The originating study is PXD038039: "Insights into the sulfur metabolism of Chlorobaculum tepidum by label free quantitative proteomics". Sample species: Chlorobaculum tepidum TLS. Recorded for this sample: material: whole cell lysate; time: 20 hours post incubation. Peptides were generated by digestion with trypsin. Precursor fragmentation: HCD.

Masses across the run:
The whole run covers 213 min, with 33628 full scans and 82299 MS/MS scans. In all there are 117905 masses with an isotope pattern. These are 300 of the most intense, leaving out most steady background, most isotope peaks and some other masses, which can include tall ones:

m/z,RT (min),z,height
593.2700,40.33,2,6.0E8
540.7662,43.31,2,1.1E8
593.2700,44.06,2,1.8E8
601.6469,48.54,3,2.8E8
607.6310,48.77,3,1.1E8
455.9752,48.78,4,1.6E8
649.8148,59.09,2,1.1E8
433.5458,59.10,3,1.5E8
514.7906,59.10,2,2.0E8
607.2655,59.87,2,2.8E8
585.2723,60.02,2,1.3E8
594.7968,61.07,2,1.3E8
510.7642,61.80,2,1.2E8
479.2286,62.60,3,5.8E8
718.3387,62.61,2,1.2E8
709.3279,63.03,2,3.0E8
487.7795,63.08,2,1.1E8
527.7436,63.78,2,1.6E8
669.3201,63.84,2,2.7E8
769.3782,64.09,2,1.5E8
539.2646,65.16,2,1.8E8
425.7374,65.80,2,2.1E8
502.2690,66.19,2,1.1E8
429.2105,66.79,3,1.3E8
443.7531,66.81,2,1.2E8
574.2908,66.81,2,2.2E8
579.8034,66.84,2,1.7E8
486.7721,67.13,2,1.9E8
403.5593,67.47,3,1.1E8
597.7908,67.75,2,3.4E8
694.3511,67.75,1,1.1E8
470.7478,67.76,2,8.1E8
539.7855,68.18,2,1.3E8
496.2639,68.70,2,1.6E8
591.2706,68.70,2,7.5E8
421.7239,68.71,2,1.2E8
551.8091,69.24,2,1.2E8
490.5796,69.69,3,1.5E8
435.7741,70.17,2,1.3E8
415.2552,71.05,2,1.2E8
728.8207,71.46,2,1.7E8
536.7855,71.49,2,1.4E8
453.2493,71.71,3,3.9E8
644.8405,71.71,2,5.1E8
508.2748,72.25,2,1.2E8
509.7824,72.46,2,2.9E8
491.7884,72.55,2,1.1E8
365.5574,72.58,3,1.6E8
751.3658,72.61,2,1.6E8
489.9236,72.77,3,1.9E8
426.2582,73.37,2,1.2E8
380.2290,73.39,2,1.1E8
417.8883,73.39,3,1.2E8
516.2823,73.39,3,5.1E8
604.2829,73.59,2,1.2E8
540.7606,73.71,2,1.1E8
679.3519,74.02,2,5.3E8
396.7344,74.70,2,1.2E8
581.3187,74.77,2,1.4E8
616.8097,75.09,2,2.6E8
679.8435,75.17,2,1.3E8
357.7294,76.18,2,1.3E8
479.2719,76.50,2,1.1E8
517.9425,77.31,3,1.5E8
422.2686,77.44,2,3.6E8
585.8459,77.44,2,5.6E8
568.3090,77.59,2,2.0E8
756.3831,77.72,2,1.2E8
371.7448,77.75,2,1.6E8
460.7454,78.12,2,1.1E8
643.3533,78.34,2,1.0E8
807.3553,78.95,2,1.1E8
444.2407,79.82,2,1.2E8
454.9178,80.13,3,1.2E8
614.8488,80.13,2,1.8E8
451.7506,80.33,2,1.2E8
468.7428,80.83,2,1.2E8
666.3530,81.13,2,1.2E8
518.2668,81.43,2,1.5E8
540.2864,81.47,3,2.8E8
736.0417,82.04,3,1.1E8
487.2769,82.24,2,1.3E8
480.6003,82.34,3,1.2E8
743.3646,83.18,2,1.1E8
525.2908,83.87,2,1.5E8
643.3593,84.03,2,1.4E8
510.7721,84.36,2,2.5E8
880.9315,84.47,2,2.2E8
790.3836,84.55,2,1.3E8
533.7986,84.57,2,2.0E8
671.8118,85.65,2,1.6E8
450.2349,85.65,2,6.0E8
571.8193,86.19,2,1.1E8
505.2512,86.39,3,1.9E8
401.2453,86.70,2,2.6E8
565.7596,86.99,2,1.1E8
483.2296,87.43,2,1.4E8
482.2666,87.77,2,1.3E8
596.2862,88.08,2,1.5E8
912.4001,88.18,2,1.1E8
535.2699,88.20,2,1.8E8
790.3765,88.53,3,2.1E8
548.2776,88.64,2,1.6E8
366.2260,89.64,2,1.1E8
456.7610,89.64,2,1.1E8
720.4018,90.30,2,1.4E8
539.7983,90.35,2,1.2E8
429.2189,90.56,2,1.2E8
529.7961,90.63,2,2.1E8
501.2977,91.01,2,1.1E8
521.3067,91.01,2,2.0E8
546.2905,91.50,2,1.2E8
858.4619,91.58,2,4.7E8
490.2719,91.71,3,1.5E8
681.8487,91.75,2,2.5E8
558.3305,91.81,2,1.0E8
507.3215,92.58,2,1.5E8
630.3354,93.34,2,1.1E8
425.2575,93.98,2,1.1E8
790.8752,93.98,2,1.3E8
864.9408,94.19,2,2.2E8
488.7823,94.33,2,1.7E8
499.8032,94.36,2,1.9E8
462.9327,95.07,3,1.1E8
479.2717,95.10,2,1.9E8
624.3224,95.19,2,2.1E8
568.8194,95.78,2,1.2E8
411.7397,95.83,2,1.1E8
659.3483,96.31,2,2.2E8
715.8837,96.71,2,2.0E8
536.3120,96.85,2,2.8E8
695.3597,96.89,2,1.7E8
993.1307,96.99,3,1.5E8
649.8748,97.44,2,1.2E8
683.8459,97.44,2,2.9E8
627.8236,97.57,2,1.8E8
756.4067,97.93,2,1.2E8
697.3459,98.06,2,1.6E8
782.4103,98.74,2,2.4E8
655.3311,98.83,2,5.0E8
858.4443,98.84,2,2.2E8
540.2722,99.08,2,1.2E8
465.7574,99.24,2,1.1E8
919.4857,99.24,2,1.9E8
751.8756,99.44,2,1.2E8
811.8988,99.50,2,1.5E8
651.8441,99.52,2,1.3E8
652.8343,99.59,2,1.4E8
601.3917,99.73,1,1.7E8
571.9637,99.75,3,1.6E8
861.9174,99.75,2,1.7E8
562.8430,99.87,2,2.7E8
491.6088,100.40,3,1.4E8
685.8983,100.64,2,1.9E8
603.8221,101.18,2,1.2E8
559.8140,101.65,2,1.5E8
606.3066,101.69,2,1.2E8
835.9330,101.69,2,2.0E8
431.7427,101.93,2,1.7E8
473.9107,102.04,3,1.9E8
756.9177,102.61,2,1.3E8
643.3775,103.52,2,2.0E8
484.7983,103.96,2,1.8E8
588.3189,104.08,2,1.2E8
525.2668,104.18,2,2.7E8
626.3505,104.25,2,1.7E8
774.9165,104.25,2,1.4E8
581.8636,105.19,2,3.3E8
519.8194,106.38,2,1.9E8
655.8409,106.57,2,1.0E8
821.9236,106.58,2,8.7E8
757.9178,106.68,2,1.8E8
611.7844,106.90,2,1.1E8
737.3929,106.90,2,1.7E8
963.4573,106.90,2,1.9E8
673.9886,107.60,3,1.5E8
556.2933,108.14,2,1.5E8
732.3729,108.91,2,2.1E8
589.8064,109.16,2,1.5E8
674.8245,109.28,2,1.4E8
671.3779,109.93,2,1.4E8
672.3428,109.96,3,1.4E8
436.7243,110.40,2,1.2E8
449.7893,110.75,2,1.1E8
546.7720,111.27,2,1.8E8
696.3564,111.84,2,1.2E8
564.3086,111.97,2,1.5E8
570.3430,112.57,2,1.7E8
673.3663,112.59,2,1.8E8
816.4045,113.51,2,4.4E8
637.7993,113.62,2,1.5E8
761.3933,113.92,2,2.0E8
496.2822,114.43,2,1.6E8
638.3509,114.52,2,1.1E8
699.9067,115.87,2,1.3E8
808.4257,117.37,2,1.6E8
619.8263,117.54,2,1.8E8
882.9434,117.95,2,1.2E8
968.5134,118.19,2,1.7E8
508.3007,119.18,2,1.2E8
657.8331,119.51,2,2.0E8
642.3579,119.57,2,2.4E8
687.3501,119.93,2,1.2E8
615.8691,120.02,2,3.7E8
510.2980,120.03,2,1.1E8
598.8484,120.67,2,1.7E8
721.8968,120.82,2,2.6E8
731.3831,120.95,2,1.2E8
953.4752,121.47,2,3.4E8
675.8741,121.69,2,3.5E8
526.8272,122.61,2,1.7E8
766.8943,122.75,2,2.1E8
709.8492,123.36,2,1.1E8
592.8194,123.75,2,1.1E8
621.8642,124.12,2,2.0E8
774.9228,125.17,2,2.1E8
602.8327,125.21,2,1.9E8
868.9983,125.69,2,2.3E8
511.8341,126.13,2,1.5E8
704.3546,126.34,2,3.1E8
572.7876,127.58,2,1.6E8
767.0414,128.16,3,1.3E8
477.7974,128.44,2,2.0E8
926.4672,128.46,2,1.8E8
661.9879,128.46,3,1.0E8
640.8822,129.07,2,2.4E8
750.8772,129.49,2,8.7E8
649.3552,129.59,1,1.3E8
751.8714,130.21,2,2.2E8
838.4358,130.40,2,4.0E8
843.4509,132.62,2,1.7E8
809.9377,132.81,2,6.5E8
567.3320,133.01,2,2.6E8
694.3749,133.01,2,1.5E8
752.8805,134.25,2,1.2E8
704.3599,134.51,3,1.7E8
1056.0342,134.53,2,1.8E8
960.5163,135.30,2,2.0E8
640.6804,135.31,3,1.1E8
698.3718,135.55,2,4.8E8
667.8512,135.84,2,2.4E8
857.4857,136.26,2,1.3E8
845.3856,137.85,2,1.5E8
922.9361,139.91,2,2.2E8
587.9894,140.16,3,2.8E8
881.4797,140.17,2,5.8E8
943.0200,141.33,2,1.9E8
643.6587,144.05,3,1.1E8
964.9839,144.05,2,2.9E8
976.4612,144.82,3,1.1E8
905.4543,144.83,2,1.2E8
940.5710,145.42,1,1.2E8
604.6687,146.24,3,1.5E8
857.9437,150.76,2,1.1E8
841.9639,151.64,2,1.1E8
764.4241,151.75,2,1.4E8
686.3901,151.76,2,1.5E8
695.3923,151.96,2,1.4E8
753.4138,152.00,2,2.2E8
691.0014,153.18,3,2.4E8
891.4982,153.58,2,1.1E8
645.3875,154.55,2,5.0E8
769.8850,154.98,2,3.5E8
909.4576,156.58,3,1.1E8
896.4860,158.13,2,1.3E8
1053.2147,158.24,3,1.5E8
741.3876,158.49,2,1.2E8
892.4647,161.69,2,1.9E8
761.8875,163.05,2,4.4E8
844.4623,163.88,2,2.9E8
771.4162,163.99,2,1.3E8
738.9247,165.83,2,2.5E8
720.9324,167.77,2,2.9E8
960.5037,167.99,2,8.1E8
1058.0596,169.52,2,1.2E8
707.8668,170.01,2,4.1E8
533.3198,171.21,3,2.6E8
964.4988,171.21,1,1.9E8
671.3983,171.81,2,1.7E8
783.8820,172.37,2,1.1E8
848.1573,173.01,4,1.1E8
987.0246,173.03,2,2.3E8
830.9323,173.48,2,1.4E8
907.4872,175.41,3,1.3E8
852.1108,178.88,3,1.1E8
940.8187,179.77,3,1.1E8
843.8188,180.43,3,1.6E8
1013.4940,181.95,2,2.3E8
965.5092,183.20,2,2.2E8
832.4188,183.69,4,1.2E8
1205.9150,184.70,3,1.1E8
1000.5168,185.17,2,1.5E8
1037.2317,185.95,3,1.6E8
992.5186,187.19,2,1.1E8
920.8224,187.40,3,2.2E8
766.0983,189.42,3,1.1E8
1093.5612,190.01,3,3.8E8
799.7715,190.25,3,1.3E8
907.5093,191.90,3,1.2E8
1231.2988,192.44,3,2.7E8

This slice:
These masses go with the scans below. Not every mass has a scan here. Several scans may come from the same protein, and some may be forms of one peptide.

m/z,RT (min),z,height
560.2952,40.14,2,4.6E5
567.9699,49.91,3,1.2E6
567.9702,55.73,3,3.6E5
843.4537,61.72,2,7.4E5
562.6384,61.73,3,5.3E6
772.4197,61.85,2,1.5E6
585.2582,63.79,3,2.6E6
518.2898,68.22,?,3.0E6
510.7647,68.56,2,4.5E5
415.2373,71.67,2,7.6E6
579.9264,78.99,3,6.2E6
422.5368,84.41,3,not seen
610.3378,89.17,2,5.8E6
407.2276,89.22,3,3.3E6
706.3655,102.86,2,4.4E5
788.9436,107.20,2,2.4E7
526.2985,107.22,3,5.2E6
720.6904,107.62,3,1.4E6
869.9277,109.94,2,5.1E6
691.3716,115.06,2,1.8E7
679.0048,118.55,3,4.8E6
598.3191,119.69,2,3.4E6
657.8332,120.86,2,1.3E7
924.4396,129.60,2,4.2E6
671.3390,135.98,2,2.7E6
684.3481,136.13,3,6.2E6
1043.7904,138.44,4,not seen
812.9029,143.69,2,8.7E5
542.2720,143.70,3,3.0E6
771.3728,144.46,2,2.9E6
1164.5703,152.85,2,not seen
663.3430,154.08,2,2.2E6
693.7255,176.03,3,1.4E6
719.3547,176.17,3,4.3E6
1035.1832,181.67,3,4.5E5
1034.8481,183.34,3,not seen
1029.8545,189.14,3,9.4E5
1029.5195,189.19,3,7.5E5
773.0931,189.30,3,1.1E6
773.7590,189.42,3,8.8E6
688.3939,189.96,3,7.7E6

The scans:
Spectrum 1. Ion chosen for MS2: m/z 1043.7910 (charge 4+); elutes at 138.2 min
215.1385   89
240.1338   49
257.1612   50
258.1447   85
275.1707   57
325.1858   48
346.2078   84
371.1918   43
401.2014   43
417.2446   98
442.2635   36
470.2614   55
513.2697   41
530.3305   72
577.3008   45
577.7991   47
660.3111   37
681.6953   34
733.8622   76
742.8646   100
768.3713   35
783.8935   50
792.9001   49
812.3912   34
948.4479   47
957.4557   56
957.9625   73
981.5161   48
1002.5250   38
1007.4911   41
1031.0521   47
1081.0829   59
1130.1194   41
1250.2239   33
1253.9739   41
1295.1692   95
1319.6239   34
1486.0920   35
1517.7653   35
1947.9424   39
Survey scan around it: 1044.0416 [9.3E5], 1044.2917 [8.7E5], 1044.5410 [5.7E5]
Suggested sequence: ELGAVIHQGHQAENVGASDVVVYSSAVRPESNVEILAAQK (good)
Peak identities: 742.86 b14^2, 417.24 y4, 1295.17 y25^2, 215.14 a2, 258.14 y2-17, 346.21 y3, 733.86 b14-18^2, 957.96 b19^2 M+1, 530.33 y5, 275.17 y2, 957.46 b19^2, 470.26 b5, 257.16 y2-18, 981.52 y18^2, 1031.05 y19^2, 948.45 b19-18^2, 401.20 int SDVV, 371.19 b4, 1130.12 y21^2, 442.26 a5, 812.39 b16-17^2

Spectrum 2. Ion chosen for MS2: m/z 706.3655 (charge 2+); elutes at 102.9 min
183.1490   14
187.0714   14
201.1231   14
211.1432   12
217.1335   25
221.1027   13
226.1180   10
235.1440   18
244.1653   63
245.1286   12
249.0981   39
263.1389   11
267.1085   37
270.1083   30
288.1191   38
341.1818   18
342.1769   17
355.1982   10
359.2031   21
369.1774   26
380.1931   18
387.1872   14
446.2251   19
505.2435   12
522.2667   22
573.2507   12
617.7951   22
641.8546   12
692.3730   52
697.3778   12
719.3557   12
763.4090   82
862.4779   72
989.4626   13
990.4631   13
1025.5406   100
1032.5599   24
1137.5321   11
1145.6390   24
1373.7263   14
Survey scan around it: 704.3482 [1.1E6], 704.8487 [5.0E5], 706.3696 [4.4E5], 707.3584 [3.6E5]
Suggested sequence: ADTVYVAGIYPSR (firm)
Peak identities: 1025.54 y9, 763.41 y7, 862.48 y8, 692.37 y6, 288.12 b3, 270.11 b3-18, 369.18 b4-18, 522.27 y4, 359.20 y3, 235.14 int VY-28, 342.18 y3-17, 201.12 int TV, 187.07 b2, 387.19 b4, 505.24 y4-17, 263.14 int VY

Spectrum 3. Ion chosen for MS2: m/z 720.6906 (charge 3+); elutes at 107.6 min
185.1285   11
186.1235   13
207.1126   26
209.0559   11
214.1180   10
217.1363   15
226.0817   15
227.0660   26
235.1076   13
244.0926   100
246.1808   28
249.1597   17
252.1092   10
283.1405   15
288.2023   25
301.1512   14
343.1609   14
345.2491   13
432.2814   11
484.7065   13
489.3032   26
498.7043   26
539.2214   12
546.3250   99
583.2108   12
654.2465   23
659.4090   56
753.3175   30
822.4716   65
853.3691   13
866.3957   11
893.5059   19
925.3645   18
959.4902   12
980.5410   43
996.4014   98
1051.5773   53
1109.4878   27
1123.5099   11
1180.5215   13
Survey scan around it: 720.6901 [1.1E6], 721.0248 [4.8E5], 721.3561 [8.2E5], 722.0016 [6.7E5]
Suggested sequence: DQVDESHNAIASAYLGGSVVK (firm)
Peak identities: 244.09 b2, 546.33 y6, 996.40 b9, 822.47 y8, 659.41 y7, 1051.58 y11, 980.54 y10, 246.18 y2, 1109.49 b10, 207.11 int AY-28, 227.07 b2-17, 498.70 b9^2, 489.30 y5, 893.51 y9, 925.36 b8, 226.08 b2-18, 301.15 int GGSV, 343.16 b3, 1180.52 b11, 235.11 int AY, 345.25 y3, 185.13 int AI, 432.28 y4, 252.11 int HN

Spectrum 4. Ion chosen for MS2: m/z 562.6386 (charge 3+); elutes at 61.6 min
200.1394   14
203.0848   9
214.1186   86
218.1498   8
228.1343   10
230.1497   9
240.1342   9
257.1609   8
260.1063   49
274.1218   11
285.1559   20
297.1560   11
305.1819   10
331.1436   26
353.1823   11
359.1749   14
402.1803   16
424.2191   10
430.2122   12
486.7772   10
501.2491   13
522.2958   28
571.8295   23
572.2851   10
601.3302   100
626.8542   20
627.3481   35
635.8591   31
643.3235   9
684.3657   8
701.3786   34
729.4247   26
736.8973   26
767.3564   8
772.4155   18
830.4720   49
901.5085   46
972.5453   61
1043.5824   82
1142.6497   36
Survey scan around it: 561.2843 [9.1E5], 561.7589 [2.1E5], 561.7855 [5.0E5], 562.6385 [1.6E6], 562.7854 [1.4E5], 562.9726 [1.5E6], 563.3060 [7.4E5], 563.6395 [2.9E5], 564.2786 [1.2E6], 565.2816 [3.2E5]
Suggested sequence: AAAAMQVAAATKPAQSAK (firm)
Peak identities: 601.33 y6, 214.12 b3, 1043.58 y11, 972.55 y10, 830.47 y8, 260.11 int MQ, 901.51 y9, 1142.65 y12, 701.38 y14^2, 635.86 y13^2, 522.30 y11^2, 736.90 y15^2, 331.14 int AMQ, 729.42 y7, 571.83 y12^2, 285.16 b4, 626.85 y13-18^2, 772.42 y16^2, 402.18 int AAMQ, 359.17 int MQV, 200.14 y2-18, 430.21 int AMQV, 297.16 int PAQ, 274.12 int AAM, 305.18 y3, 228.13 int QV, 486.78 y10^2, 230.15 int TK, 643.32 b7, 203.08 int AM, 218.15 y2, 257.16 a4

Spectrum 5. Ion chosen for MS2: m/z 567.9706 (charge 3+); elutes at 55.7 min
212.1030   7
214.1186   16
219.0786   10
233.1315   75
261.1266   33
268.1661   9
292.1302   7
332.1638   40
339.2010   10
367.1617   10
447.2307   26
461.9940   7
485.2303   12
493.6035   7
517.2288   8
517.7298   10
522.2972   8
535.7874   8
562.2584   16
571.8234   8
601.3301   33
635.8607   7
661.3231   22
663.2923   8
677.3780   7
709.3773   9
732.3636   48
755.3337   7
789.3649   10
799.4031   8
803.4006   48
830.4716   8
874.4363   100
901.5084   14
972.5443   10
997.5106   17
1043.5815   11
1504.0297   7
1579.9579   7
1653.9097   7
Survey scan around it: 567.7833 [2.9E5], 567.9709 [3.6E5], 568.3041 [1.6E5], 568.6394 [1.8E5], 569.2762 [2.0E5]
Relative to scan 4, the neutral mass is about 16.00 Da heavier. Shared peaks include scan 4's y6, y8, y9, y10, y11, y11^2, y12^2 and y13^2. Moved by the same mass, divided by the ion's charge: that scan's y14^2 to 709.38.
Suggested sequence: AAAAM[+15.9949]QVAAATKPAQSAK (firm)
Peak identities: 601.33 y6, 214.12 b3, 901.51 y9, 1043.58 y11, 972.54 y10, 709.38 y14^2, 830.47 y8, 571.82 y12^2, 522.30 y11^2, 635.86 y13^2, 677.38 y14-64^2
Likely co-fragmented peptide: M[+15.9949]IAAAVDGGASR, charge 2, m/z 567.78; its peaks: 261.13 b2, 332.16 b3, 447.23 y5, 562.26 y6, 661.32 y7, 732.36 y8, 803.40 y9, 874.44 y10

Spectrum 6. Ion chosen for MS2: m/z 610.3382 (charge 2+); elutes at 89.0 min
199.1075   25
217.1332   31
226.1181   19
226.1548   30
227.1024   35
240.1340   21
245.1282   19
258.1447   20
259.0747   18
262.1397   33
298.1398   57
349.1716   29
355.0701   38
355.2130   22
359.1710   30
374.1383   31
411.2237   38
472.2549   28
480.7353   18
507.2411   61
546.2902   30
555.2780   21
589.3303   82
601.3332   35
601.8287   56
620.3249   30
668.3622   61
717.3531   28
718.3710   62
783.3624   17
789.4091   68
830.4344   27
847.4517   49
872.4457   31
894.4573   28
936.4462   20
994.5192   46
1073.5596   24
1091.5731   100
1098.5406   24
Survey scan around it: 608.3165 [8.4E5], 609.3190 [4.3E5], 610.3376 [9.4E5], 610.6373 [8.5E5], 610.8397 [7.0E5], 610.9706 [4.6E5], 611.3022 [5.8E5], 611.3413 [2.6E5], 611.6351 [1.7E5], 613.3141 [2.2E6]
Suggested sequence: KPFNLISASDK (firm)
Peak identities: 1091.57 y10, 507.24 y5, 601.83 precursor-17^2, 847.45 y8, 994.52 y9, 601.33 precursor-18^2, 262.14 y2, 226.15 b2, 359.17 int PFN, 546.29 y10^2, 620.32 y6, 349.17 y3, 472.25 int PFNL, 1073.56 b10, 355.21 b3-18
Likely co-fragmented peptide: KEPAELPEM[+15.9949]AESEVVR, charge 3, m/z 610.63; its peaks: 258.14 b2, 555.28 b5, 589.33 y5, 668.36 b6, 718.37 y6, 789.41 y7, 894.46 b8, 936.45 y8

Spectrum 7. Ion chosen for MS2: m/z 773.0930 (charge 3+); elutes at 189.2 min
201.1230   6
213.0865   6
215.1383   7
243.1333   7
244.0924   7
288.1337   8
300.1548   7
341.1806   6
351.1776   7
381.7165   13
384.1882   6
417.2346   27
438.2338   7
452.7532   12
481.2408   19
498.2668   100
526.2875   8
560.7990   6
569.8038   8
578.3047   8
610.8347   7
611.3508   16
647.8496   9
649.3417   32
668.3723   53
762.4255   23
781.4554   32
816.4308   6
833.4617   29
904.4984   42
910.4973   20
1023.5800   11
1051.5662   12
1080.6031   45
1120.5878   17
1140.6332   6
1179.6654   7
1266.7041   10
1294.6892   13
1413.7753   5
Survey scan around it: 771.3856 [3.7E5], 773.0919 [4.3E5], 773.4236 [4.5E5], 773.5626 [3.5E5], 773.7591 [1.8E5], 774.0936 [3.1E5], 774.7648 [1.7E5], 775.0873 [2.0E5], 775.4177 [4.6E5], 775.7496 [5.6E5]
Suggested sequence: HNVLNALAAFSVGLEIGLPPER (firm)
Peak identities: 498.27 y4, 668.37 y6, 1080.60 y10, 904.50 b9, 781.46 y7, 649.34 b6, 833.46 b8, 417.23 b8^2, 762.43 b7, 910.50 y8, 481.24 y4-17, 1120.59 b11-18, 611.35 y5, 1294.69 b13, 381.72 b7^2, 1051.57 b10, 452.75 b9^2, 1023.58 y9, 1266.70 y12, 647.85 b13^2, 569.80 b11^2, 526.29 b10^2, 578.30 b5, 1179.67 y11, 351.18 b3, 215.14 int LE-28, 243.13 int LE, 300.15 int GLE, 384.19 y3-17, 560.80 b11-18^2, 816.43 b8-17, 1413.78 y13

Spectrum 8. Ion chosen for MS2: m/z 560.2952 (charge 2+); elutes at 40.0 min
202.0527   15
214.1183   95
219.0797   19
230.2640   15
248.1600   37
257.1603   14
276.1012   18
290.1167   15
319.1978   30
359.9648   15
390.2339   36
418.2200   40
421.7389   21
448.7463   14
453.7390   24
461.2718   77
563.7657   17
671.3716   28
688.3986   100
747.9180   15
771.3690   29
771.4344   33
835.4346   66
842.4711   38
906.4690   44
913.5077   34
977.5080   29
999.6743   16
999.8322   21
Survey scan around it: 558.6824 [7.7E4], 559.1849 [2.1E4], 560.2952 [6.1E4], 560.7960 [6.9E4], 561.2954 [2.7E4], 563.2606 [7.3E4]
Relative to scan 5, this peptide measures about 582.31 Da lighter. Recurring here: that scan's b3. Moved by the same mass, divided by the ion's charge: scan 5's y8 to 248.16 (y2 here), y9 to 319.20 (y3 here), y10 to 390.23 (y4 here), y11 to 461.27 (y5 here), y14^2 to 418.22 (y8^2 here).
Suggested sequence: AAAAM[+15.9949]QVAAATK (firm)
Peak identities: 688.40 y7, 214.12 b3, 461.27 y5, 835.43 y8, 906.47 y9, 418.22 y8^2, 842.47 y9-64, 248.16 y2, 390.23 y4, 913.51 y10-64, 771.43 y8-64, 319.20 y3, 977.51 y10, 671.37 y7-17, 453.74 y9^2, 421.74 y9-64^2, 219.08 int AM[+15.9949], 276.10 int M[+15.9949]Q, 290.12 int AAM[+15.9949]

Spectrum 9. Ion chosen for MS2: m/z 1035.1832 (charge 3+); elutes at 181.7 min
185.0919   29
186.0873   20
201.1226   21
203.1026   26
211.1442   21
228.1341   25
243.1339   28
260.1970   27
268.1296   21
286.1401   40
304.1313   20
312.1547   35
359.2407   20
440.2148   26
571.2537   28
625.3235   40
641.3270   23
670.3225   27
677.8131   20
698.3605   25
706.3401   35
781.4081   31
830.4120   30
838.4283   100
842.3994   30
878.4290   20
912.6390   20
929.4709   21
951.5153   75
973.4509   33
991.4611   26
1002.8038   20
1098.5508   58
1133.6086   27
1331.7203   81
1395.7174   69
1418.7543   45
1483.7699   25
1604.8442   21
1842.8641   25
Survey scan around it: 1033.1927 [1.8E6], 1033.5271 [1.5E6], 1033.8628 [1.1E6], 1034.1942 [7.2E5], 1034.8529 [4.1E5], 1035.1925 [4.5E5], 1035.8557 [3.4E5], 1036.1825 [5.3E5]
Suggested sequence: TTTTAMVATMLLEAGQSPTVM[+15.9949]IGGVSDYLK isolated at M+1 (good)
Peak identities: 838.43 y8, 1331.72 y13-64, 951.52 y9, 1395.72 y13, 1098.55 y10, 1418.75 y14-64, 286.14 b3-18, 625.32 y5, 706.34 b7, 781.41 y7, 185.09 b2-18, 243.13 int LE, 260.20 y2, 991.46 b10-18, 203.10 b2, 228.13 int IGG, 698.36 y13^2, 641.33 y12-17^2, 201.12 int TV, 878.43 b9, 186.09 int GQ, 304.13 int TAM

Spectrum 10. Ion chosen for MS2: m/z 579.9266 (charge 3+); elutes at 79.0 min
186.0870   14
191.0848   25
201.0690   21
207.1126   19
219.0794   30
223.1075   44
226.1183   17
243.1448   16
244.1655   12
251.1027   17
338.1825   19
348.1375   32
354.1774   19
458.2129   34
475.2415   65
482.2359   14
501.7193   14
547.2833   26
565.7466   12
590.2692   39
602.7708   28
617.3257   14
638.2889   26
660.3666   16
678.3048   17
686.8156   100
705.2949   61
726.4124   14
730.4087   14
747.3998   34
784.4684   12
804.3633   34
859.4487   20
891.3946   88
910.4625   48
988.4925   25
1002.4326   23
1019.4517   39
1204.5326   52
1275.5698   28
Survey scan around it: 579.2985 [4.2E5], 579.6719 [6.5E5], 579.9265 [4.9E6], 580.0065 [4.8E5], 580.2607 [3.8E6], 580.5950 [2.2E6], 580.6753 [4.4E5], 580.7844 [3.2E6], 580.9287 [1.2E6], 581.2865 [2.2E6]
Suggested sequence: MSFPAGQQSVDDHYR (firm)
Peak identities: 686.82 y12^2, 891.39 y7, 475.24 y3, 705.29 y5, 1204.53 y10, 1019.45 y8, 590.27 y4, 458.21 y3-17, 804.36 y6, 348.14 b3-18, 219.08 b2, 1275.57 y11, 602.77 y10^2, 638.29 y11^2, 191.08 a2, 1002.43 y8-17, 201.07 b2-18, 354.18 int PAGQ, 338.18 y2, 226.12 int PAG, 678.30 y12-17^2, 501.72 y8-17^2, 186.09 int GQ, 482.24 int PAGQQ, 565.75 y9-17^2

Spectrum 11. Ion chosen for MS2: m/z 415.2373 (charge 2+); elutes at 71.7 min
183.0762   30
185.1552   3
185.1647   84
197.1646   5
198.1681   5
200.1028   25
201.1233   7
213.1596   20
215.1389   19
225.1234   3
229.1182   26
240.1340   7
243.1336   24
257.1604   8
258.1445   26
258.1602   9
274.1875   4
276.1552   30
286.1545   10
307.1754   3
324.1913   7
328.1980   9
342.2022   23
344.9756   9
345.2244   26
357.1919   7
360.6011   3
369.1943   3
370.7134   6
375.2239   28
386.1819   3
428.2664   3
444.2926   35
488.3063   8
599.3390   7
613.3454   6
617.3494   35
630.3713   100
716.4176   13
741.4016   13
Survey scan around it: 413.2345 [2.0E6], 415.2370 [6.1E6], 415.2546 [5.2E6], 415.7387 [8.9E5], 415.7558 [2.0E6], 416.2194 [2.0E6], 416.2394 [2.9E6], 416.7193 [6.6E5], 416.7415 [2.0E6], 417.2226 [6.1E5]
Suggested sequence: AQWVAVR (firm)
Peak identities: 630.37 y5, 444.29 y4, 183.08 b2-17, 345.22 y3, 200.10 b2, 741.40 y6-17, 328.20 y3-17, 257.16 y2-17, 357.19 int WVA, 613.35 y5-17, 274.19 y2, 386.18 b3, 307.18 y5-17^2
Likely co-fragmented peptide: LVEIVEK, charge 2, m/z 415.25; its peaks: 213.16 b2, 276.16 y2, 342.20 b3, 375.22 y3, 488.31 y4, 617.35 y5, 716.42 y6

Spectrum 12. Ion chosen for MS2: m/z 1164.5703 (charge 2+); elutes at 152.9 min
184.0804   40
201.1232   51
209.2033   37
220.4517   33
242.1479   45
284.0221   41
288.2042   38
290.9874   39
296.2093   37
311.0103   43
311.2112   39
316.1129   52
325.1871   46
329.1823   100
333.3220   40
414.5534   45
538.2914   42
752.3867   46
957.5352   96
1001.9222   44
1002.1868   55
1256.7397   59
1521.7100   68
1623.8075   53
Suggested sequence: SIQITYTFTGDSYVVDYDLK (good)
Peak identities: 329.18 b3, 1521.71 y13, 201.12 b2, 752.39 y6, 538.29 y4

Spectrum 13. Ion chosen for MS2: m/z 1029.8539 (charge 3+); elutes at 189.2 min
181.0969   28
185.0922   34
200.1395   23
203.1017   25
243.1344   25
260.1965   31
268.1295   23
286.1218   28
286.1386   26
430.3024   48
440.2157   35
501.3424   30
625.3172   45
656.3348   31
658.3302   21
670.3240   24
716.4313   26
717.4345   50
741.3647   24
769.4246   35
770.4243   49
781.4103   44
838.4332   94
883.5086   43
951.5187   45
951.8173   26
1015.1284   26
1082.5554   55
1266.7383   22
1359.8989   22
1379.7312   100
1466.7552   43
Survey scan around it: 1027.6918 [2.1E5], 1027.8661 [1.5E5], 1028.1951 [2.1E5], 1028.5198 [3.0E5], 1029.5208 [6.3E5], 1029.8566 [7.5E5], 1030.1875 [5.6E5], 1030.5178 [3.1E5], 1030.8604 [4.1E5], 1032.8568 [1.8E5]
Suggested sequence: TTTTAMVATMLLEAGQSPTVMIGGVSDYLK isolated at M+1 (good)
Peak identities: 1379.73 y13, 838.43 y8, 1082.56 y10, 951.52 y9, 625.32 y5, 781.41 y7, 1466.76 y14, 185.09 b2-18, 260.20 y2, 286.14 b3-18, 243.13 int LE, 203.10 b2

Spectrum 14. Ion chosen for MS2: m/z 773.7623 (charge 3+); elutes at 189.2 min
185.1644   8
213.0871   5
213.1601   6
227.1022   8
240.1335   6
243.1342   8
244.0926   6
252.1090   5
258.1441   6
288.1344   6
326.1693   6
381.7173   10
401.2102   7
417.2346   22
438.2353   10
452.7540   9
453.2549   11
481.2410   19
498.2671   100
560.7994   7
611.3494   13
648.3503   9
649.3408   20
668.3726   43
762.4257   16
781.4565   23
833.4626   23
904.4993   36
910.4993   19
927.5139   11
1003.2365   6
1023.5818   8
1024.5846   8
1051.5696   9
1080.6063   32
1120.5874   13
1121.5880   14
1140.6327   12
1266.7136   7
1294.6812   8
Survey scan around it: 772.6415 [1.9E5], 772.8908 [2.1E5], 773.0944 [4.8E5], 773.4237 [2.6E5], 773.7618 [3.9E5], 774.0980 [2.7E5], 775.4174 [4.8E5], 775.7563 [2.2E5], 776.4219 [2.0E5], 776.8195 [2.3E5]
Suggested sequence: HNVLNALAAFSVGLEIGLPPER isolated at M+2 (firm)
Peak identities: 498.27 y4, 668.37 y6, 904.50 b9, 1080.61 y10, 781.46 y7, 833.46 b8, 417.23 b8^2, 649.34 b6, 481.24 y4-17, 910.50 y8, 762.43 b7, 1121.59 b11-18 M+1, 611.35 y5, 1120.59 b11-18, 927.51 y18^2, 453.25 b9^2 M+1, 381.72 b7^2, 452.75 b9^2, 1051.57 b10, 1024.58 y20-18^2, 185.16 int VL-28, 1294.68 b13, 1023.58 y9, 243.13 int LE, 227.10 int PE, 560.80 b11-18^2, 401.21 y3, 1266.71 y12, 213.16 int VL, 252.11 b2

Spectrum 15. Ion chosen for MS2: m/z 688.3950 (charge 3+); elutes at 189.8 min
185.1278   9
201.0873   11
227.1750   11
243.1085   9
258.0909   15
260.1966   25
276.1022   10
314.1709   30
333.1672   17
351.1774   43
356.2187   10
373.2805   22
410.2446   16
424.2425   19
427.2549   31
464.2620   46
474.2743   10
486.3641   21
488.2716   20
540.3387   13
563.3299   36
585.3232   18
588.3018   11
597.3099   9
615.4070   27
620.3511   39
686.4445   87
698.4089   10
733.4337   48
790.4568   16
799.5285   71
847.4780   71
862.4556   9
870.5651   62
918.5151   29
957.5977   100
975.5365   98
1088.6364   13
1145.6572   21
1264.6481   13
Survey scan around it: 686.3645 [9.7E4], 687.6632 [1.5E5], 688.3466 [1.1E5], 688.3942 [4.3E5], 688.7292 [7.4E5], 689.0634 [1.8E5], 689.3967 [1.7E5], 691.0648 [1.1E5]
Suggested sequence: NVHIVGIGGAGMSAIAELLLK (firm)
Peak identities: 957.60 y9, 975.54 b11, 686.44 y6, 799.53 y7, 847.48 b9, 870.57 y8, 733.43 b7, 464.26 b4, 351.18 b3, 620.35 b6, 563.33 b5, 427.25 int IAEL, 314.17 int IAE, 918.52 b10, 615.41 y5, 260.20 y2, 373.28 y3, 486.36 y4, 1145.66 y11, 488.27 b11^2, 424.24 b9^2, 333.17 b3-18, 790.46 b8, 258.09 int GMS-18, 1088.64 y10, 1264.65 b14, 588.30 b13-18^2, 201.09 int AE, 227.18 int LL, 356.22 int ELL, 276.10 int GMS, 185.13 int AI, 243.11 int GGAG, 597.31 b13^2

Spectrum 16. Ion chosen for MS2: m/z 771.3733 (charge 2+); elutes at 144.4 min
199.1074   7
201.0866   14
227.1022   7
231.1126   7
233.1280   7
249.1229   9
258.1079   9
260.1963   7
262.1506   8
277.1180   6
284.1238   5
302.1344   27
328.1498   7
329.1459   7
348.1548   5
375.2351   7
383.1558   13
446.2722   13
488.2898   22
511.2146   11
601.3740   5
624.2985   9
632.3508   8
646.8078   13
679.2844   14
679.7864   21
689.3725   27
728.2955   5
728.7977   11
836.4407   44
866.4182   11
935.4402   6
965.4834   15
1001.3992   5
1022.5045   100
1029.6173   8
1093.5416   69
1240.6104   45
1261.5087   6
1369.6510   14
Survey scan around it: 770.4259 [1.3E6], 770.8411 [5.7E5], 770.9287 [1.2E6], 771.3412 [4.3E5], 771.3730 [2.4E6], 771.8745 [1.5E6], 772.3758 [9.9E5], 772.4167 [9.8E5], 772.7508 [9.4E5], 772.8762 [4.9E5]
Suggested sequence: TAEFAGEFGWALSR (firm)
Peak identities: 1022.50 y9, 1093.54 y10, 1240.61 y11, 836.44 y7, 302.13 b3, 689.37 y6, 965.48 y8, 1369.65 y12, 201.09 int AE, 446.27 y4, 258.11 int AGE, 249.12 int EF-28, 262.15 y2, 632.35 y5, 375.24 y3, 277.12 int EF, 284.12 b3-18, 348.15 int AEF

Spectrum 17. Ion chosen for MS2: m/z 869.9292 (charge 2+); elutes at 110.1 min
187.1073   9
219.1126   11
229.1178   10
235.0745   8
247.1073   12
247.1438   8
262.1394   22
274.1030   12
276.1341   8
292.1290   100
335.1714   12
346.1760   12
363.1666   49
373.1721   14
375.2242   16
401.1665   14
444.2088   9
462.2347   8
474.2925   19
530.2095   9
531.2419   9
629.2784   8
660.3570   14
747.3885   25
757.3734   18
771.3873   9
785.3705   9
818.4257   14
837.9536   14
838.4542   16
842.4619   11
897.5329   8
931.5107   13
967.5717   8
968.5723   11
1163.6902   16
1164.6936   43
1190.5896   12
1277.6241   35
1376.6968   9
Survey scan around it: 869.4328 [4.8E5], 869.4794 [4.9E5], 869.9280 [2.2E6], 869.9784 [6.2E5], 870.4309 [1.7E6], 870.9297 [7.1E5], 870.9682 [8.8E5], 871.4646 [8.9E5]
Suggested sequence: SGFAVSGSDLASGEVIDK (firm)
Peak identities: 292.13 b3, 363.17 b4, 1277.62 y13, 747.39 y7, 262.14 y2, 474.29 y4, 375.22 y3, 373.17 int GSDL, 818.43 y8, 660.36 y6, 931.51 y9, 335.17 a4, 1190.59 y12, 274.10 int SGE, 219.11 int FA, 229.12 int DL, 187.11 int VS, 1376.70 y14, 462.23 b5, 276.13 int GFA

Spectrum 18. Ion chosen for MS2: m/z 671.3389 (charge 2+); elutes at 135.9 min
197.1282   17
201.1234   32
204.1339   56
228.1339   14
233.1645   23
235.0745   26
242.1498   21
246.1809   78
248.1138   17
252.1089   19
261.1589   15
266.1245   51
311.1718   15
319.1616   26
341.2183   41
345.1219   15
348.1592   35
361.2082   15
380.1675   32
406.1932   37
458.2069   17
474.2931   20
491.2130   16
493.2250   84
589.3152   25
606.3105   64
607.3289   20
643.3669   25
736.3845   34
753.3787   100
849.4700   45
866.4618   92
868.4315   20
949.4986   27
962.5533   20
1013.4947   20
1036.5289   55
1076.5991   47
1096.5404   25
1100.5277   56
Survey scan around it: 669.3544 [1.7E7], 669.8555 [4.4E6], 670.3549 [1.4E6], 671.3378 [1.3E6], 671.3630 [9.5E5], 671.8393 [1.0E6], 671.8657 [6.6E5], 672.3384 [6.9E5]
Suggested sequence: GALSM[+15.9949]LFLSSDGK (firm)
Peak identities: 753.38 y7, 866.46 y8, 493.23 y5, 606.31 y6, 1100.53 y10, 204.13 y2, 1036.53 y10-64, 406.19 y4, 348.16 int LSM[+15.9949], 201.12 int LS, 949.50 y9-64, 319.16 y3, 235.07 int SM[+15.9949], 233.16 int LF-28, 242.15 b3, 1013.49 y9, 458.21 b5-18, 311.17 b4-18, 261.16 int LF

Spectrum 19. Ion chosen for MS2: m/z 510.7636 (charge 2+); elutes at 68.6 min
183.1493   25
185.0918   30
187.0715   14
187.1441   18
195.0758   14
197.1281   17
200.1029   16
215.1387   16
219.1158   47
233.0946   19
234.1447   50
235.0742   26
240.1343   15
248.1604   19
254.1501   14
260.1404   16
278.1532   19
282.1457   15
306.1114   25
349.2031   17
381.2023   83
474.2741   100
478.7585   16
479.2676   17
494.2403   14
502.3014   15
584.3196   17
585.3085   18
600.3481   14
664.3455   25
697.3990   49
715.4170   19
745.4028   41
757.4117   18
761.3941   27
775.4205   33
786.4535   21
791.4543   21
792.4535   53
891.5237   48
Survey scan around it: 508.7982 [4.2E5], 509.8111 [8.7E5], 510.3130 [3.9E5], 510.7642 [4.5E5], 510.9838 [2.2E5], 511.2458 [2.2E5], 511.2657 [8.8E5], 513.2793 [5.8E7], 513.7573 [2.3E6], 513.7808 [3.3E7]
Suggested sequence: M[+15.9949]SALQPVMK (firm)
Peak identities: 474.27 y4, 235.07 b2, 306.11 b3, 786.45 y7, 278.15 y2, 715.42 y6, 585.31 y5-17, 260.14 y2-18

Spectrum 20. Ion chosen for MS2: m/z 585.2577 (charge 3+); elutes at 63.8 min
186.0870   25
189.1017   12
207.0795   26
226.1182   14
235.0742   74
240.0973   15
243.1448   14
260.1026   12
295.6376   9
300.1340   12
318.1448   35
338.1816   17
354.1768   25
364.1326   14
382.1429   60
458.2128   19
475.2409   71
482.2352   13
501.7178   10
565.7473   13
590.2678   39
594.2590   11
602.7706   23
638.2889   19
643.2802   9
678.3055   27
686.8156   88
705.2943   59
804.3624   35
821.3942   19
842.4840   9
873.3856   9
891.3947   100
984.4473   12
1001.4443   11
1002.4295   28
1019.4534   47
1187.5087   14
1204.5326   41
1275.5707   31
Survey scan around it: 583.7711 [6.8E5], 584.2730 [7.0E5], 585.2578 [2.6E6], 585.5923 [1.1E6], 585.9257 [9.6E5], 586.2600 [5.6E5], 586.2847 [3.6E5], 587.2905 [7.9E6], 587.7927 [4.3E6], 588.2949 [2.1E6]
Against scan 10, the neutral mass is about 15.99 Da heavier. Shared peaks include that scan's y6, y7, y8, y10, y10^2, y11, y11^2 and y12^2. Shifted by that mass: that scan's b2 to 235.07.
Suggested sequence: M[+15.9949]SFPAGQQSVDDHYR (firm)
Peak identities: 891.39 y7, 686.82 y12^2, 235.07 b2, 475.24 y3, 382.14 b3, 705.29 y5, 1019.45 y8, 1204.53 y10, 590.27 y4, 804.36 y6, 318.14 b3-64, 1275.57 y11, 1002.43 y8-17, 678.31 y12-17^2, 207.08 a2, 186.09 int GQ, 354.18 int PAGQ, 602.77 y10^2, 458.21 y3-17, 638.29 y11^2, 338.18 y2, 226.12 int PAG, 1187.51 y10-17, 364.13 b3-18, 482.24 int PAGQQ, 565.75 y9-17^2, 1001.44 y8-18, 594.26 y10-17^2, 501.72 y8-17^2, 873.39 y7-18, 295.64 y4^2

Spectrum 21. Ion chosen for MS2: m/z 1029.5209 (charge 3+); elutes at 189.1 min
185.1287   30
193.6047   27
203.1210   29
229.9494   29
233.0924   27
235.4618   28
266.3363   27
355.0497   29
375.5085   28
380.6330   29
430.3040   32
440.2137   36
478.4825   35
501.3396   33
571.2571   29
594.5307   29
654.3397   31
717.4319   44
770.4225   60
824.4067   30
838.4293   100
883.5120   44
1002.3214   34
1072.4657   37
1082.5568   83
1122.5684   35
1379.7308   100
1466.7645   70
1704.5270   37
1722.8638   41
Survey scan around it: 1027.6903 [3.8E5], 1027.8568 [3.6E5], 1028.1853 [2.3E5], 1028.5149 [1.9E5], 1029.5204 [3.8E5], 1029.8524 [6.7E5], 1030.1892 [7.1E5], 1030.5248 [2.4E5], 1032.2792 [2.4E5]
Suggested sequence: TTTTAMVATMLLEAGQSPTVMIGGVSDYLK (tentative)
Peak identities: 838.43 y8, 1379.73 y13, 1082.56 y10, 1466.76 y14, 1722.86 y17, 1122.57 b11

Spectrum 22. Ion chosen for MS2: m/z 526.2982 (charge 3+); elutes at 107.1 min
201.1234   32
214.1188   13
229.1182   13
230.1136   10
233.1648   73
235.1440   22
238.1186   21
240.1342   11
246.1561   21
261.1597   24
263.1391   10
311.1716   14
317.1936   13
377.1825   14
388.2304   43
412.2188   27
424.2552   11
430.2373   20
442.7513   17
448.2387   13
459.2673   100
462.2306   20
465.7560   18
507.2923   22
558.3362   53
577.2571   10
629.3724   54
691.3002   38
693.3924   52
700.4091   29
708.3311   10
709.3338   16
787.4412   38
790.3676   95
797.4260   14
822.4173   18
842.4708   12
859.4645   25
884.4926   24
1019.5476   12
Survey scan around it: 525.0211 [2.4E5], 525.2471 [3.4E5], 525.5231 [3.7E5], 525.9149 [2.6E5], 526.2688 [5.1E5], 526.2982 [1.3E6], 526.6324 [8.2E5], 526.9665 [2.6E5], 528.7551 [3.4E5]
Suggested sequence: TPAAALPAPSAAVAAAAR (firm)
Peak identities: 459.27 y5, 629.37 y7, 558.34 y6, 693.39 b8, 388.23 y4, 787.44 y9, 700.41 y8, 412.22 b5, 859.46 b10-18, 884.49 y10, 507.29 b6-18, 246.16 y2, 442.75 y10^2, 311.17 int PAAA, 214.12 int AAA, 317.19 y3, 1019.55 b12, 240.13 int PAA, 424.26 int PAAAL, 230.11 int SAA

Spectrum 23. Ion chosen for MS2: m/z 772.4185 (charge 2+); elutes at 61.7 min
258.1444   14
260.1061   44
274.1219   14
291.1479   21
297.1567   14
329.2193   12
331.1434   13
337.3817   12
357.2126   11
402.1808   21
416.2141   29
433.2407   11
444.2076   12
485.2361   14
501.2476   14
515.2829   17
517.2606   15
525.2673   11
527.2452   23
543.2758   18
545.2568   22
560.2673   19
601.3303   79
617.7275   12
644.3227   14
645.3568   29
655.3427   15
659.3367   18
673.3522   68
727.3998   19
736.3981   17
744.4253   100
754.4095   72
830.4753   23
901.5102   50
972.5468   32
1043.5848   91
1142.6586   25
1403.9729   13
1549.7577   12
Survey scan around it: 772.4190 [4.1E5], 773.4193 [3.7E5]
Against scan 4, the neutral mass is about 142.07 Da lighter. Shared peaks include that scan's y6, y8, y9, y10, y11 and y12. Shifted by that mass: that scan's b7 to 501.25 (b5 here).
Suggested sequence: AAMQVAAATKPAQSAK (firm)
Peak identities: 1043.58 y11, 601.33 y6, 901.51 y9, 972.55 y10, 416.21 y4-17, 1142.66 y12, 830.48 y8, 402.18 b4, 297.16 int PAQ, 274.12 b3, 501.25 b5, 331.14 int AMQ, 433.24 y4

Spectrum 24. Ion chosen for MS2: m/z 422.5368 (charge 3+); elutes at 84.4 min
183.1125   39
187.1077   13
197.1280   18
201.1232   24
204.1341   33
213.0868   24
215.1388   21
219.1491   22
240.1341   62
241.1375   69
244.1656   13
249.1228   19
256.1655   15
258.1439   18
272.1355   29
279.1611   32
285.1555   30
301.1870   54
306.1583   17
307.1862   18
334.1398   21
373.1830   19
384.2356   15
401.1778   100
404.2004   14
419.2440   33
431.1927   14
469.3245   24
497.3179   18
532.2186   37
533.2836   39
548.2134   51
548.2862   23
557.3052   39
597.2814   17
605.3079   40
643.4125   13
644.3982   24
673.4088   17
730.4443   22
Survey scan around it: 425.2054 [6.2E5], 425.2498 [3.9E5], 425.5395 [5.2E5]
Suggested sequence: RDEM[+15.9949]LGELMR (firm)
Peak identities: 401.18 b3, 548.21 b4, 605.31 y5, 419.24 y3, 272.14 b2, 548.29 y4, 373.18 a3, 306.16 y2, 431.19 int GELM

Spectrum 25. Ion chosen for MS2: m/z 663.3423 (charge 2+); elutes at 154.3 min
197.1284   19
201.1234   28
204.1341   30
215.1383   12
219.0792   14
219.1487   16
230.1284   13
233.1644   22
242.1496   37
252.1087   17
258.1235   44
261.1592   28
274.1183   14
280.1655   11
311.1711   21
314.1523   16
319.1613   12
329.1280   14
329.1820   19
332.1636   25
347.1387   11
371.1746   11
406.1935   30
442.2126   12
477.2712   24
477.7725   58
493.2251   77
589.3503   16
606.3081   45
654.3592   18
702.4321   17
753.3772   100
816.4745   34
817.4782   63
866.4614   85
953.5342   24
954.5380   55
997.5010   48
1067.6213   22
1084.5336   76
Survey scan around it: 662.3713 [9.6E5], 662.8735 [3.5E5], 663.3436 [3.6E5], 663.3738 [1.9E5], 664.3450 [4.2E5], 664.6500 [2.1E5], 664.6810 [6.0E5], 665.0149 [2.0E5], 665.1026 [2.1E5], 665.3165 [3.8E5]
Compared with scan 18, this peptide measures about 15.99 Da lighter. Recurring here: that scan's b3, y2, y3, y4, y5, y6, y7 and y8. Moved by the same mass: that scan's y9 to 997.50, y10 to 1084.53.
Suggested sequence: GALSMLFLSSDGK (firm)
Peak identities: 753.38 y7, 866.46 y8, 493.23 y5, 1084.53 y10, 997.50 y9, 606.31 y6, 242.15 b3, 406.19 y4, 204.13 y2, 261.16 int LF, 201.12 int LS, 332.16 int LSM, 233.16 int LF-28, 311.17 b4-18, 329.18 b4, 314.15 int LSM-18, 219.08 int SM, 319.16 y3, 442.21 b5-18

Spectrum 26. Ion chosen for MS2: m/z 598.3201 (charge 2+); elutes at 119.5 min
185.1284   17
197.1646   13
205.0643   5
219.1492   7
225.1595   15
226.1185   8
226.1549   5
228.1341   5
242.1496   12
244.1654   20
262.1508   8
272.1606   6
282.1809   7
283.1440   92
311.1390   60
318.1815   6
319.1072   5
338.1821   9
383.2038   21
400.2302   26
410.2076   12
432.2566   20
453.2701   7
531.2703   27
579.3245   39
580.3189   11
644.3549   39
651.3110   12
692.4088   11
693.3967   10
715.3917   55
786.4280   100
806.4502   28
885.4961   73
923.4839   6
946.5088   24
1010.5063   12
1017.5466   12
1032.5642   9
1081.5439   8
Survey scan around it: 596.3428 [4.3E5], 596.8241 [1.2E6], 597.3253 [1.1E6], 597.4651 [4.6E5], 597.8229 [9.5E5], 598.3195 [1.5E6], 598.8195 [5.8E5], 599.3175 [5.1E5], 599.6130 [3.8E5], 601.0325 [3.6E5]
Suggested sequence: YFVAAIMPQR (firm)
Peak identities: 786.43 y7, 283.14 a2, 885.50 y8, 311.14 b2, 715.39 y6, 644.35 y5, 531.27 y4, 400.23 y3, 383.20 y3-17, 410.21 b3, 1032.56 y9, 226.12 int PQ, 318.18 int FVA
Likely co-fragmented peptide: IAGM[+15.9949]NLFGLSR, charge 2, m/z 597.82; its peaks: 185.13 b2, 242.15 b3, 262.15 y2, 432.26 y4, 579.32 y5, 692.41 y6, 806.45 y7, 1010.51 y9, 1081.54 y10

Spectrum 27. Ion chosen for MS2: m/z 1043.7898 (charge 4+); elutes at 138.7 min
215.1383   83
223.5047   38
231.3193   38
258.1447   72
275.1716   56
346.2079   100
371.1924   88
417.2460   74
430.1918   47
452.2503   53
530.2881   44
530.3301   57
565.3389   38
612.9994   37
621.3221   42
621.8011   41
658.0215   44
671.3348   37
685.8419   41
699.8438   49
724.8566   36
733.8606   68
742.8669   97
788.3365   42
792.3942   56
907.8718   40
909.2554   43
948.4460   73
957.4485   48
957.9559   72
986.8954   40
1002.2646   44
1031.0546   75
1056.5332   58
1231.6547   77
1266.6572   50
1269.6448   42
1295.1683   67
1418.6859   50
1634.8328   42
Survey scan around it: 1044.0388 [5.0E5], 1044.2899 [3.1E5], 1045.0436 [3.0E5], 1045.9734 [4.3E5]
The same precursor as scan 1. Recurring here: scan 1's b14^2, b19^2, y2, y3, y4, y5, y19^2 and y25^2.
Suggested sequence: ELGAVIHQGHQAENVGASDVVVYSSAVRPESNVEILAAQK (good)
Peak identities: 346.21 y3, 742.87 b14^2, 371.19 b4, 215.14 a2, 1031.05 y19^2, 417.25 y4, 948.45 b19-18^2, 957.96 b19^2 M+1, 258.14 y2-17, 733.86 b14-18^2, 1295.17 y25^2, 1056.53 b21^2, 530.33 y5, 792.39 b15^2, 275.17 y2, 452.25 b5-18, 1266.66 y24^2, 957.45 b19^2, 430.19 int ESNV, 621.32 b12^2, 685.84 b13^2, 565.34 b6-18

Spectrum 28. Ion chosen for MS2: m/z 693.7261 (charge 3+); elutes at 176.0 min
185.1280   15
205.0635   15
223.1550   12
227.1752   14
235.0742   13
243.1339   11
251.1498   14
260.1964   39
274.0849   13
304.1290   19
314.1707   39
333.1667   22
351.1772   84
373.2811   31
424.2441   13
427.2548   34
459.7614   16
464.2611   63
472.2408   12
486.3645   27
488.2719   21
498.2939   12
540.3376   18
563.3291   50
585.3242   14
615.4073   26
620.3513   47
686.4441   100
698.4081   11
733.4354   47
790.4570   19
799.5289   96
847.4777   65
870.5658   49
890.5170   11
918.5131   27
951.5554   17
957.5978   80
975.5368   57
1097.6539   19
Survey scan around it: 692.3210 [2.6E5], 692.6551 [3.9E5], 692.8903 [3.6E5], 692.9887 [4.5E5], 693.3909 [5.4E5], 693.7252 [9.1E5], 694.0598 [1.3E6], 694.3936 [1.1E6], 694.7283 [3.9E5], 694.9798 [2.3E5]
Compared with scan 15, this peptide measures about 15.99 Da heavier. Recurring here: scan 15's y2, y3, y4, y5, y6, y7, y8 and y9.
Suggested sequence: NVHIVGIGGAGM[+15.9949]SAIAELLLK (firm)
Peak identities: 686.44 y6, 799.53 y7, 351.18 b3, 957.60 y9, 847.48 b9, 464.26 b4, 975.54 b11, 563.33 b5, 870.57 y8, 733.44 b7, 620.35 b6, 314.17 int IAE, 260.20 y2, 427.25 int IAEL, 373.28 y3, 486.36 y4, 918.51 b10, 615.41 y5, 333.17 b3-18, 488.27 b11^2, 1097.65 y11-64, 790.46 b8, 459.76 b10^2, 205.06 int GM[+15.9949], 185.13 int AI, 227.18 int LL, 251.15 int HI, 235.07 int M[+15.9949]S, 424.24 b9^2, 223.16 int HI-28, 243.13 int EL, 890.52 a10

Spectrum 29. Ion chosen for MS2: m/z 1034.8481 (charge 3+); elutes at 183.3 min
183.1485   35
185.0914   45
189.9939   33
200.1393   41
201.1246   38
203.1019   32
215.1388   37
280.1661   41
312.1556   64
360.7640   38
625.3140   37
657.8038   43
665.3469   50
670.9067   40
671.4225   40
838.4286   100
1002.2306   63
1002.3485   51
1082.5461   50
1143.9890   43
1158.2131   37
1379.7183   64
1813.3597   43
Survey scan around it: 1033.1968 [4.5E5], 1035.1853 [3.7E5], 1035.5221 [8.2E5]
Suggested sequence: TTTTAM[+15.9949]VATMLLEAGQSPTVMIGGVSDYLK (speculative); alternatively TTTTAMVATM[+15.9949]LLEAGQSPTVMIGGVSDYLK (speculative)
Peak identities for the leading candidate: 838.43 y8, 1379.72 y13, 1082.55 y10, 185.09 b2-18, 625.31 y5, 203.10 b2

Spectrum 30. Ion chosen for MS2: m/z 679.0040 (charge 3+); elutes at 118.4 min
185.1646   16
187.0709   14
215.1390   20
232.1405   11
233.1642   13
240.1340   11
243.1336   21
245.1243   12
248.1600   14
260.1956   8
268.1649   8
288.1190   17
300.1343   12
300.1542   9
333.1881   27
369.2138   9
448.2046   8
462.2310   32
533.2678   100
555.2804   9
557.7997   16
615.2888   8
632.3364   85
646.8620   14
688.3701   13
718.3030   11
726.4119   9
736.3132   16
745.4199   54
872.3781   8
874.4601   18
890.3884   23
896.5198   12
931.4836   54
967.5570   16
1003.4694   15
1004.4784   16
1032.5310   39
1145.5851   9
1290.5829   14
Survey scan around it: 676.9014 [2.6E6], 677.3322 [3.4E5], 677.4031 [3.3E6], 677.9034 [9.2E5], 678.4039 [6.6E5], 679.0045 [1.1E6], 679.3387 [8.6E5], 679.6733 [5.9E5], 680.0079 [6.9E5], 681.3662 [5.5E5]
Suggested sequence: EKAEDYPGITGELVAEASR (firm)
Peak identities: 533.27 y5, 632.34 y6, 931.48 y9, 745.42 y7, 1032.53 y10, 462.23 y4, 333.19 y3, 890.39 b8, 243.13 int EL, 215.14 int IT, 874.46 y8, 288.12 int TGE, 736.31 b6, 1004.48 b9 M+1, 1003.47 b9, 1290.58 b12, 187.07 int GE, 245.12 y2-17, 718.30 b6-18, 240.13 b2-18, 369.21 int PGIT, 555.28 int PGITGE, 300.15 int GEL, 268.16 int PGI, 872.38 b8-18

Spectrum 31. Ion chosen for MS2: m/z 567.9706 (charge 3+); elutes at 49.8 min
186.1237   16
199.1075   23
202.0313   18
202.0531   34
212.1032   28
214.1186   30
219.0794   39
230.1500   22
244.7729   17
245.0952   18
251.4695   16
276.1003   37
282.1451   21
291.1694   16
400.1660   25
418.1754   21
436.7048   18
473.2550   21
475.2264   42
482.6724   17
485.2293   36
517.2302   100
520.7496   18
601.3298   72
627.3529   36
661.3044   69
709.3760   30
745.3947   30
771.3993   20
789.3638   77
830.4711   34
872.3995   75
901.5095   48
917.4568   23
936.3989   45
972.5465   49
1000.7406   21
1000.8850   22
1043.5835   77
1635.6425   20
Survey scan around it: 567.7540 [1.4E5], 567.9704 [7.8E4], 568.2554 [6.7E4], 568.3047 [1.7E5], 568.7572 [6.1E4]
Same precursor as scan 5, but 6 min earlier. Recurring here: scan 5's b3, y6, y8, y9, y10, y11 and y14^2.
Suggested sequence: AAAAM[+15.9949]QVAAATKPAQSAK (good)
Peak identities: 1043.58 y11, 601.33 y6, 972.55 y10, 901.51 y9, 830.47 y8, 214.12 b3, 709.38 y14^2, 418.18 int AAM[+15.9949]Q, 186.12 a3
Likely co-fragmented peptide: TPM[+15.9949]QWNADR, charge 2, m/z 567.75; its peaks: 199.11 b2, 475.23 y4, 661.30 y5, 789.36 y6, 936.40 y7

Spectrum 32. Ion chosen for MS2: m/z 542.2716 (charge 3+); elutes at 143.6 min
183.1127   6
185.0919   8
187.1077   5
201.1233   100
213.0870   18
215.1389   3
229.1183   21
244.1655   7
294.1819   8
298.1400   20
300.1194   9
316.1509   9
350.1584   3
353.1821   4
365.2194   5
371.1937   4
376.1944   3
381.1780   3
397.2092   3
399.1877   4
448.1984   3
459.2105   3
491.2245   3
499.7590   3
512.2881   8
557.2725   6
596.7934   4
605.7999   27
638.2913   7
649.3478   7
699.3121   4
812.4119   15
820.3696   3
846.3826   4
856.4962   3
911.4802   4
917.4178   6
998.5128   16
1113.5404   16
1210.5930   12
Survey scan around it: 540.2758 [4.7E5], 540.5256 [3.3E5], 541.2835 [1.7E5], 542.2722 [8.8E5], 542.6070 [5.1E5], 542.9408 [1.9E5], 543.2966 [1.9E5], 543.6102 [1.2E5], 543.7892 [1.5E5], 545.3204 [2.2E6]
Suggested sequence: DLSVPDSVYHFAFK (firm)
Peak identities: 201.12 a2, 605.80 y10^2, 229.12 b2, 298.14 b3-18, 213.09 int PD, 998.51 y8, 812.41 y6, 1210.59 y10, 316.15 b3, 300.12 int PDS, 185.09 int PD-28, 294.18 y2, 512.29 y4, 649.35 y5, 183.11 y3^2, 365.22 y3, 187.11 int SV, 399.19 int SVPD, 911.48 y7, 596.79 y10-18^2, 699.31 int PDSVYH, 499.76 y8^2, 448.20 int YHF, 397.21 b4-18

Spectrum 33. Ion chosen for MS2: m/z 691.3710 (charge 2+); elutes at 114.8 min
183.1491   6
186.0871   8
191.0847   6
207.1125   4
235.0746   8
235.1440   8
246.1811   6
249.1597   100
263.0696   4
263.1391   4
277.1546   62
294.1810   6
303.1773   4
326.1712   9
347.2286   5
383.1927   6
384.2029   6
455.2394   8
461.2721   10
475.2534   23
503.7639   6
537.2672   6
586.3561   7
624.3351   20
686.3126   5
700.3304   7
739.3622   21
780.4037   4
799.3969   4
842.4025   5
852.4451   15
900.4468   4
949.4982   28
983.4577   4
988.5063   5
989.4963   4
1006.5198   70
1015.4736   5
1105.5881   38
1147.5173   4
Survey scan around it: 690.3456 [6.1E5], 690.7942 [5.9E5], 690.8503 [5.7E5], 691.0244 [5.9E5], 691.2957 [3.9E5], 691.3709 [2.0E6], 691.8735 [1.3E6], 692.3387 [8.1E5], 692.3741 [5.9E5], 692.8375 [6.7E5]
Suggested sequence: LYVGPLDYNTVK (firm)
Peak identities: 249.16 a2, 1006.52 y9, 277.15 b2, 1105.59 y10, 949.50 y8, 475.25 y8^2, 739.36 y6, 624.34 y5, 852.45 y7, 461.27 y4, 326.17 int PLD, 235.14 int YV-28, 246.18 y2, 503.76 y9^2, 383.19 int GPLD, 988.51 y9-18, 347.23 y3, 989.50 y9-17, 263.14 int YV
Likely co-fragmented peptide: SM[+15.9949]MDTVYNEFK, charge 2, m/z 690.79; its peaks: 235.07 b2, 294.18 y2, 537.27 y4, 700.33 y5, 799.40 y6, 900.45 y7, 1015.47 y8

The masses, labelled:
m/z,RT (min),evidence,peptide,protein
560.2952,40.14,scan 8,AAAAM[+15.9949]QVAAATK,yidC
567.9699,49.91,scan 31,AAAAM[+15.9949]QVAAATKPAQSAK,yidC
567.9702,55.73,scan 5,AAAAM[+15.9949]QVAAATKPAQSAK,yidC
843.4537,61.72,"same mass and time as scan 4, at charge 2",AAAAMQVAAATKPAQSAK,yidC
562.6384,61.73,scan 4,AAAAMQVAAATKPAQSAK,yidC
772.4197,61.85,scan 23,AAMQVAAATKPAQSAK,yidC
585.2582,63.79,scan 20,M[+15.9949]SFPAGQQSVDDHYR,yidC
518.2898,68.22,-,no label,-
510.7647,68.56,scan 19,M[+15.9949]SALQPVMK,yidC
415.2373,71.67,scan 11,AQWVAVR,yidC
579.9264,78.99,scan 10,MSFPAGQQSVDDHYR,yidC
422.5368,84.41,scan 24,RDEM[+15.9949]LGELMR,murC
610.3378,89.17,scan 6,KPFNLISASDK,yidC
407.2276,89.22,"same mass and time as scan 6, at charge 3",KPFNLISASDK,yidC
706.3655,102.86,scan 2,ADTVYVAGIYPSR,murC
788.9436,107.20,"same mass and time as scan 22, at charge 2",TPAAALPAPSAAVAAAAR,yidC
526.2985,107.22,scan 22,TPAAALPAPSAAVAAAAR,yidC
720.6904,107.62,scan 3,DQVDESHNAIASAYLGGSVVK,yidC
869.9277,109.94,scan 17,SGFAVSGSDLASGEVIDK,murC
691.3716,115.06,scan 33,LYVGPLDYNTVK,yidC
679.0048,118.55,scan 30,EKAEDYPGITGELVAEASR,murC
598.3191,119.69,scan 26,YFVAAIMPQR,yidC
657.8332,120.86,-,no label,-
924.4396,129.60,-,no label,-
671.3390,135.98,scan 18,GALSM[+15.9949]LFLSSDGK,yidC
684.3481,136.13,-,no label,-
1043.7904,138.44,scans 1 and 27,ELGAVIHQGHQAENVGASDVVVYSSAVRPESNVEILAAQK,murC
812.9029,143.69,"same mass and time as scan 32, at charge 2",DLSVPDSVYHFAFK,yidC
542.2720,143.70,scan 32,DLSVPDSVYHFAFK,yidC
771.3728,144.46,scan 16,TAEFAGEFGWALSR,murC
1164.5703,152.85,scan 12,SIQITYTFTGDSYVVDYDLK,yidC
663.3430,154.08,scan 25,GALSMLFLSSDGK,yidC
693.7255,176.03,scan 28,NVHIVGIGGAGM[+15.9949]SAIAELLLK,murC
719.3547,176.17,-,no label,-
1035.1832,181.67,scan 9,TTTTAMVATMLLEAGQSPTVM[+15.9949]IGGVSDYLK isolated at M+1,murC
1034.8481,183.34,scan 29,TTTTAM[+15.9949]VATMLLEAGQSPTVMIGGVSDYLK (only a guess),"murC, if the peptide is right"
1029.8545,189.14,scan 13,TTTTAMVATMLLEAGQSPTVMIGGVSDYLK isolated at M+1,murC
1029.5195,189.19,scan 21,TTTTAMVATMLLEAGQSPTVMIGGVSDYLK (uncertain),"murC, if the peptide is right"
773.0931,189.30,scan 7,HNVLNALAAFSVGLEIGLPPER,murC
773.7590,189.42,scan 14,HNVLNALAAFSVGLEIGLPPER isolated at M+2,murC
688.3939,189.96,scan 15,NVHIVGIGGAGMSAIAELLLK,murC

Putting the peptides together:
- Scans 1, 2, 7, 9, 13, 14, 15, 16, 17, 24, 27, 28 and 30: 9 peptides of UDP-N-acetylmuramate--L-alanine ligase (murC, Q8KGD5). These scans cover residues 11-49, 52-91, 99-108, 122-151, 282-303 and 369-414 of its 475 residues. Scans 21 and 29 may belong here too.
- Scans 3, 4, 5, 6, 8, 10, 11, 12, 18, 19, 20, 22, 23, 25, 26, 31, 32 and 33: 14 peptides of Membrane protein insertase YidC (yidC, Q8KGG2). These scans cover residues 44-61, 111-134, 173-192, 219-239, 257-263, 266-275, 301-327, 396-404, 469-482 and 567-584 of its 590 residues.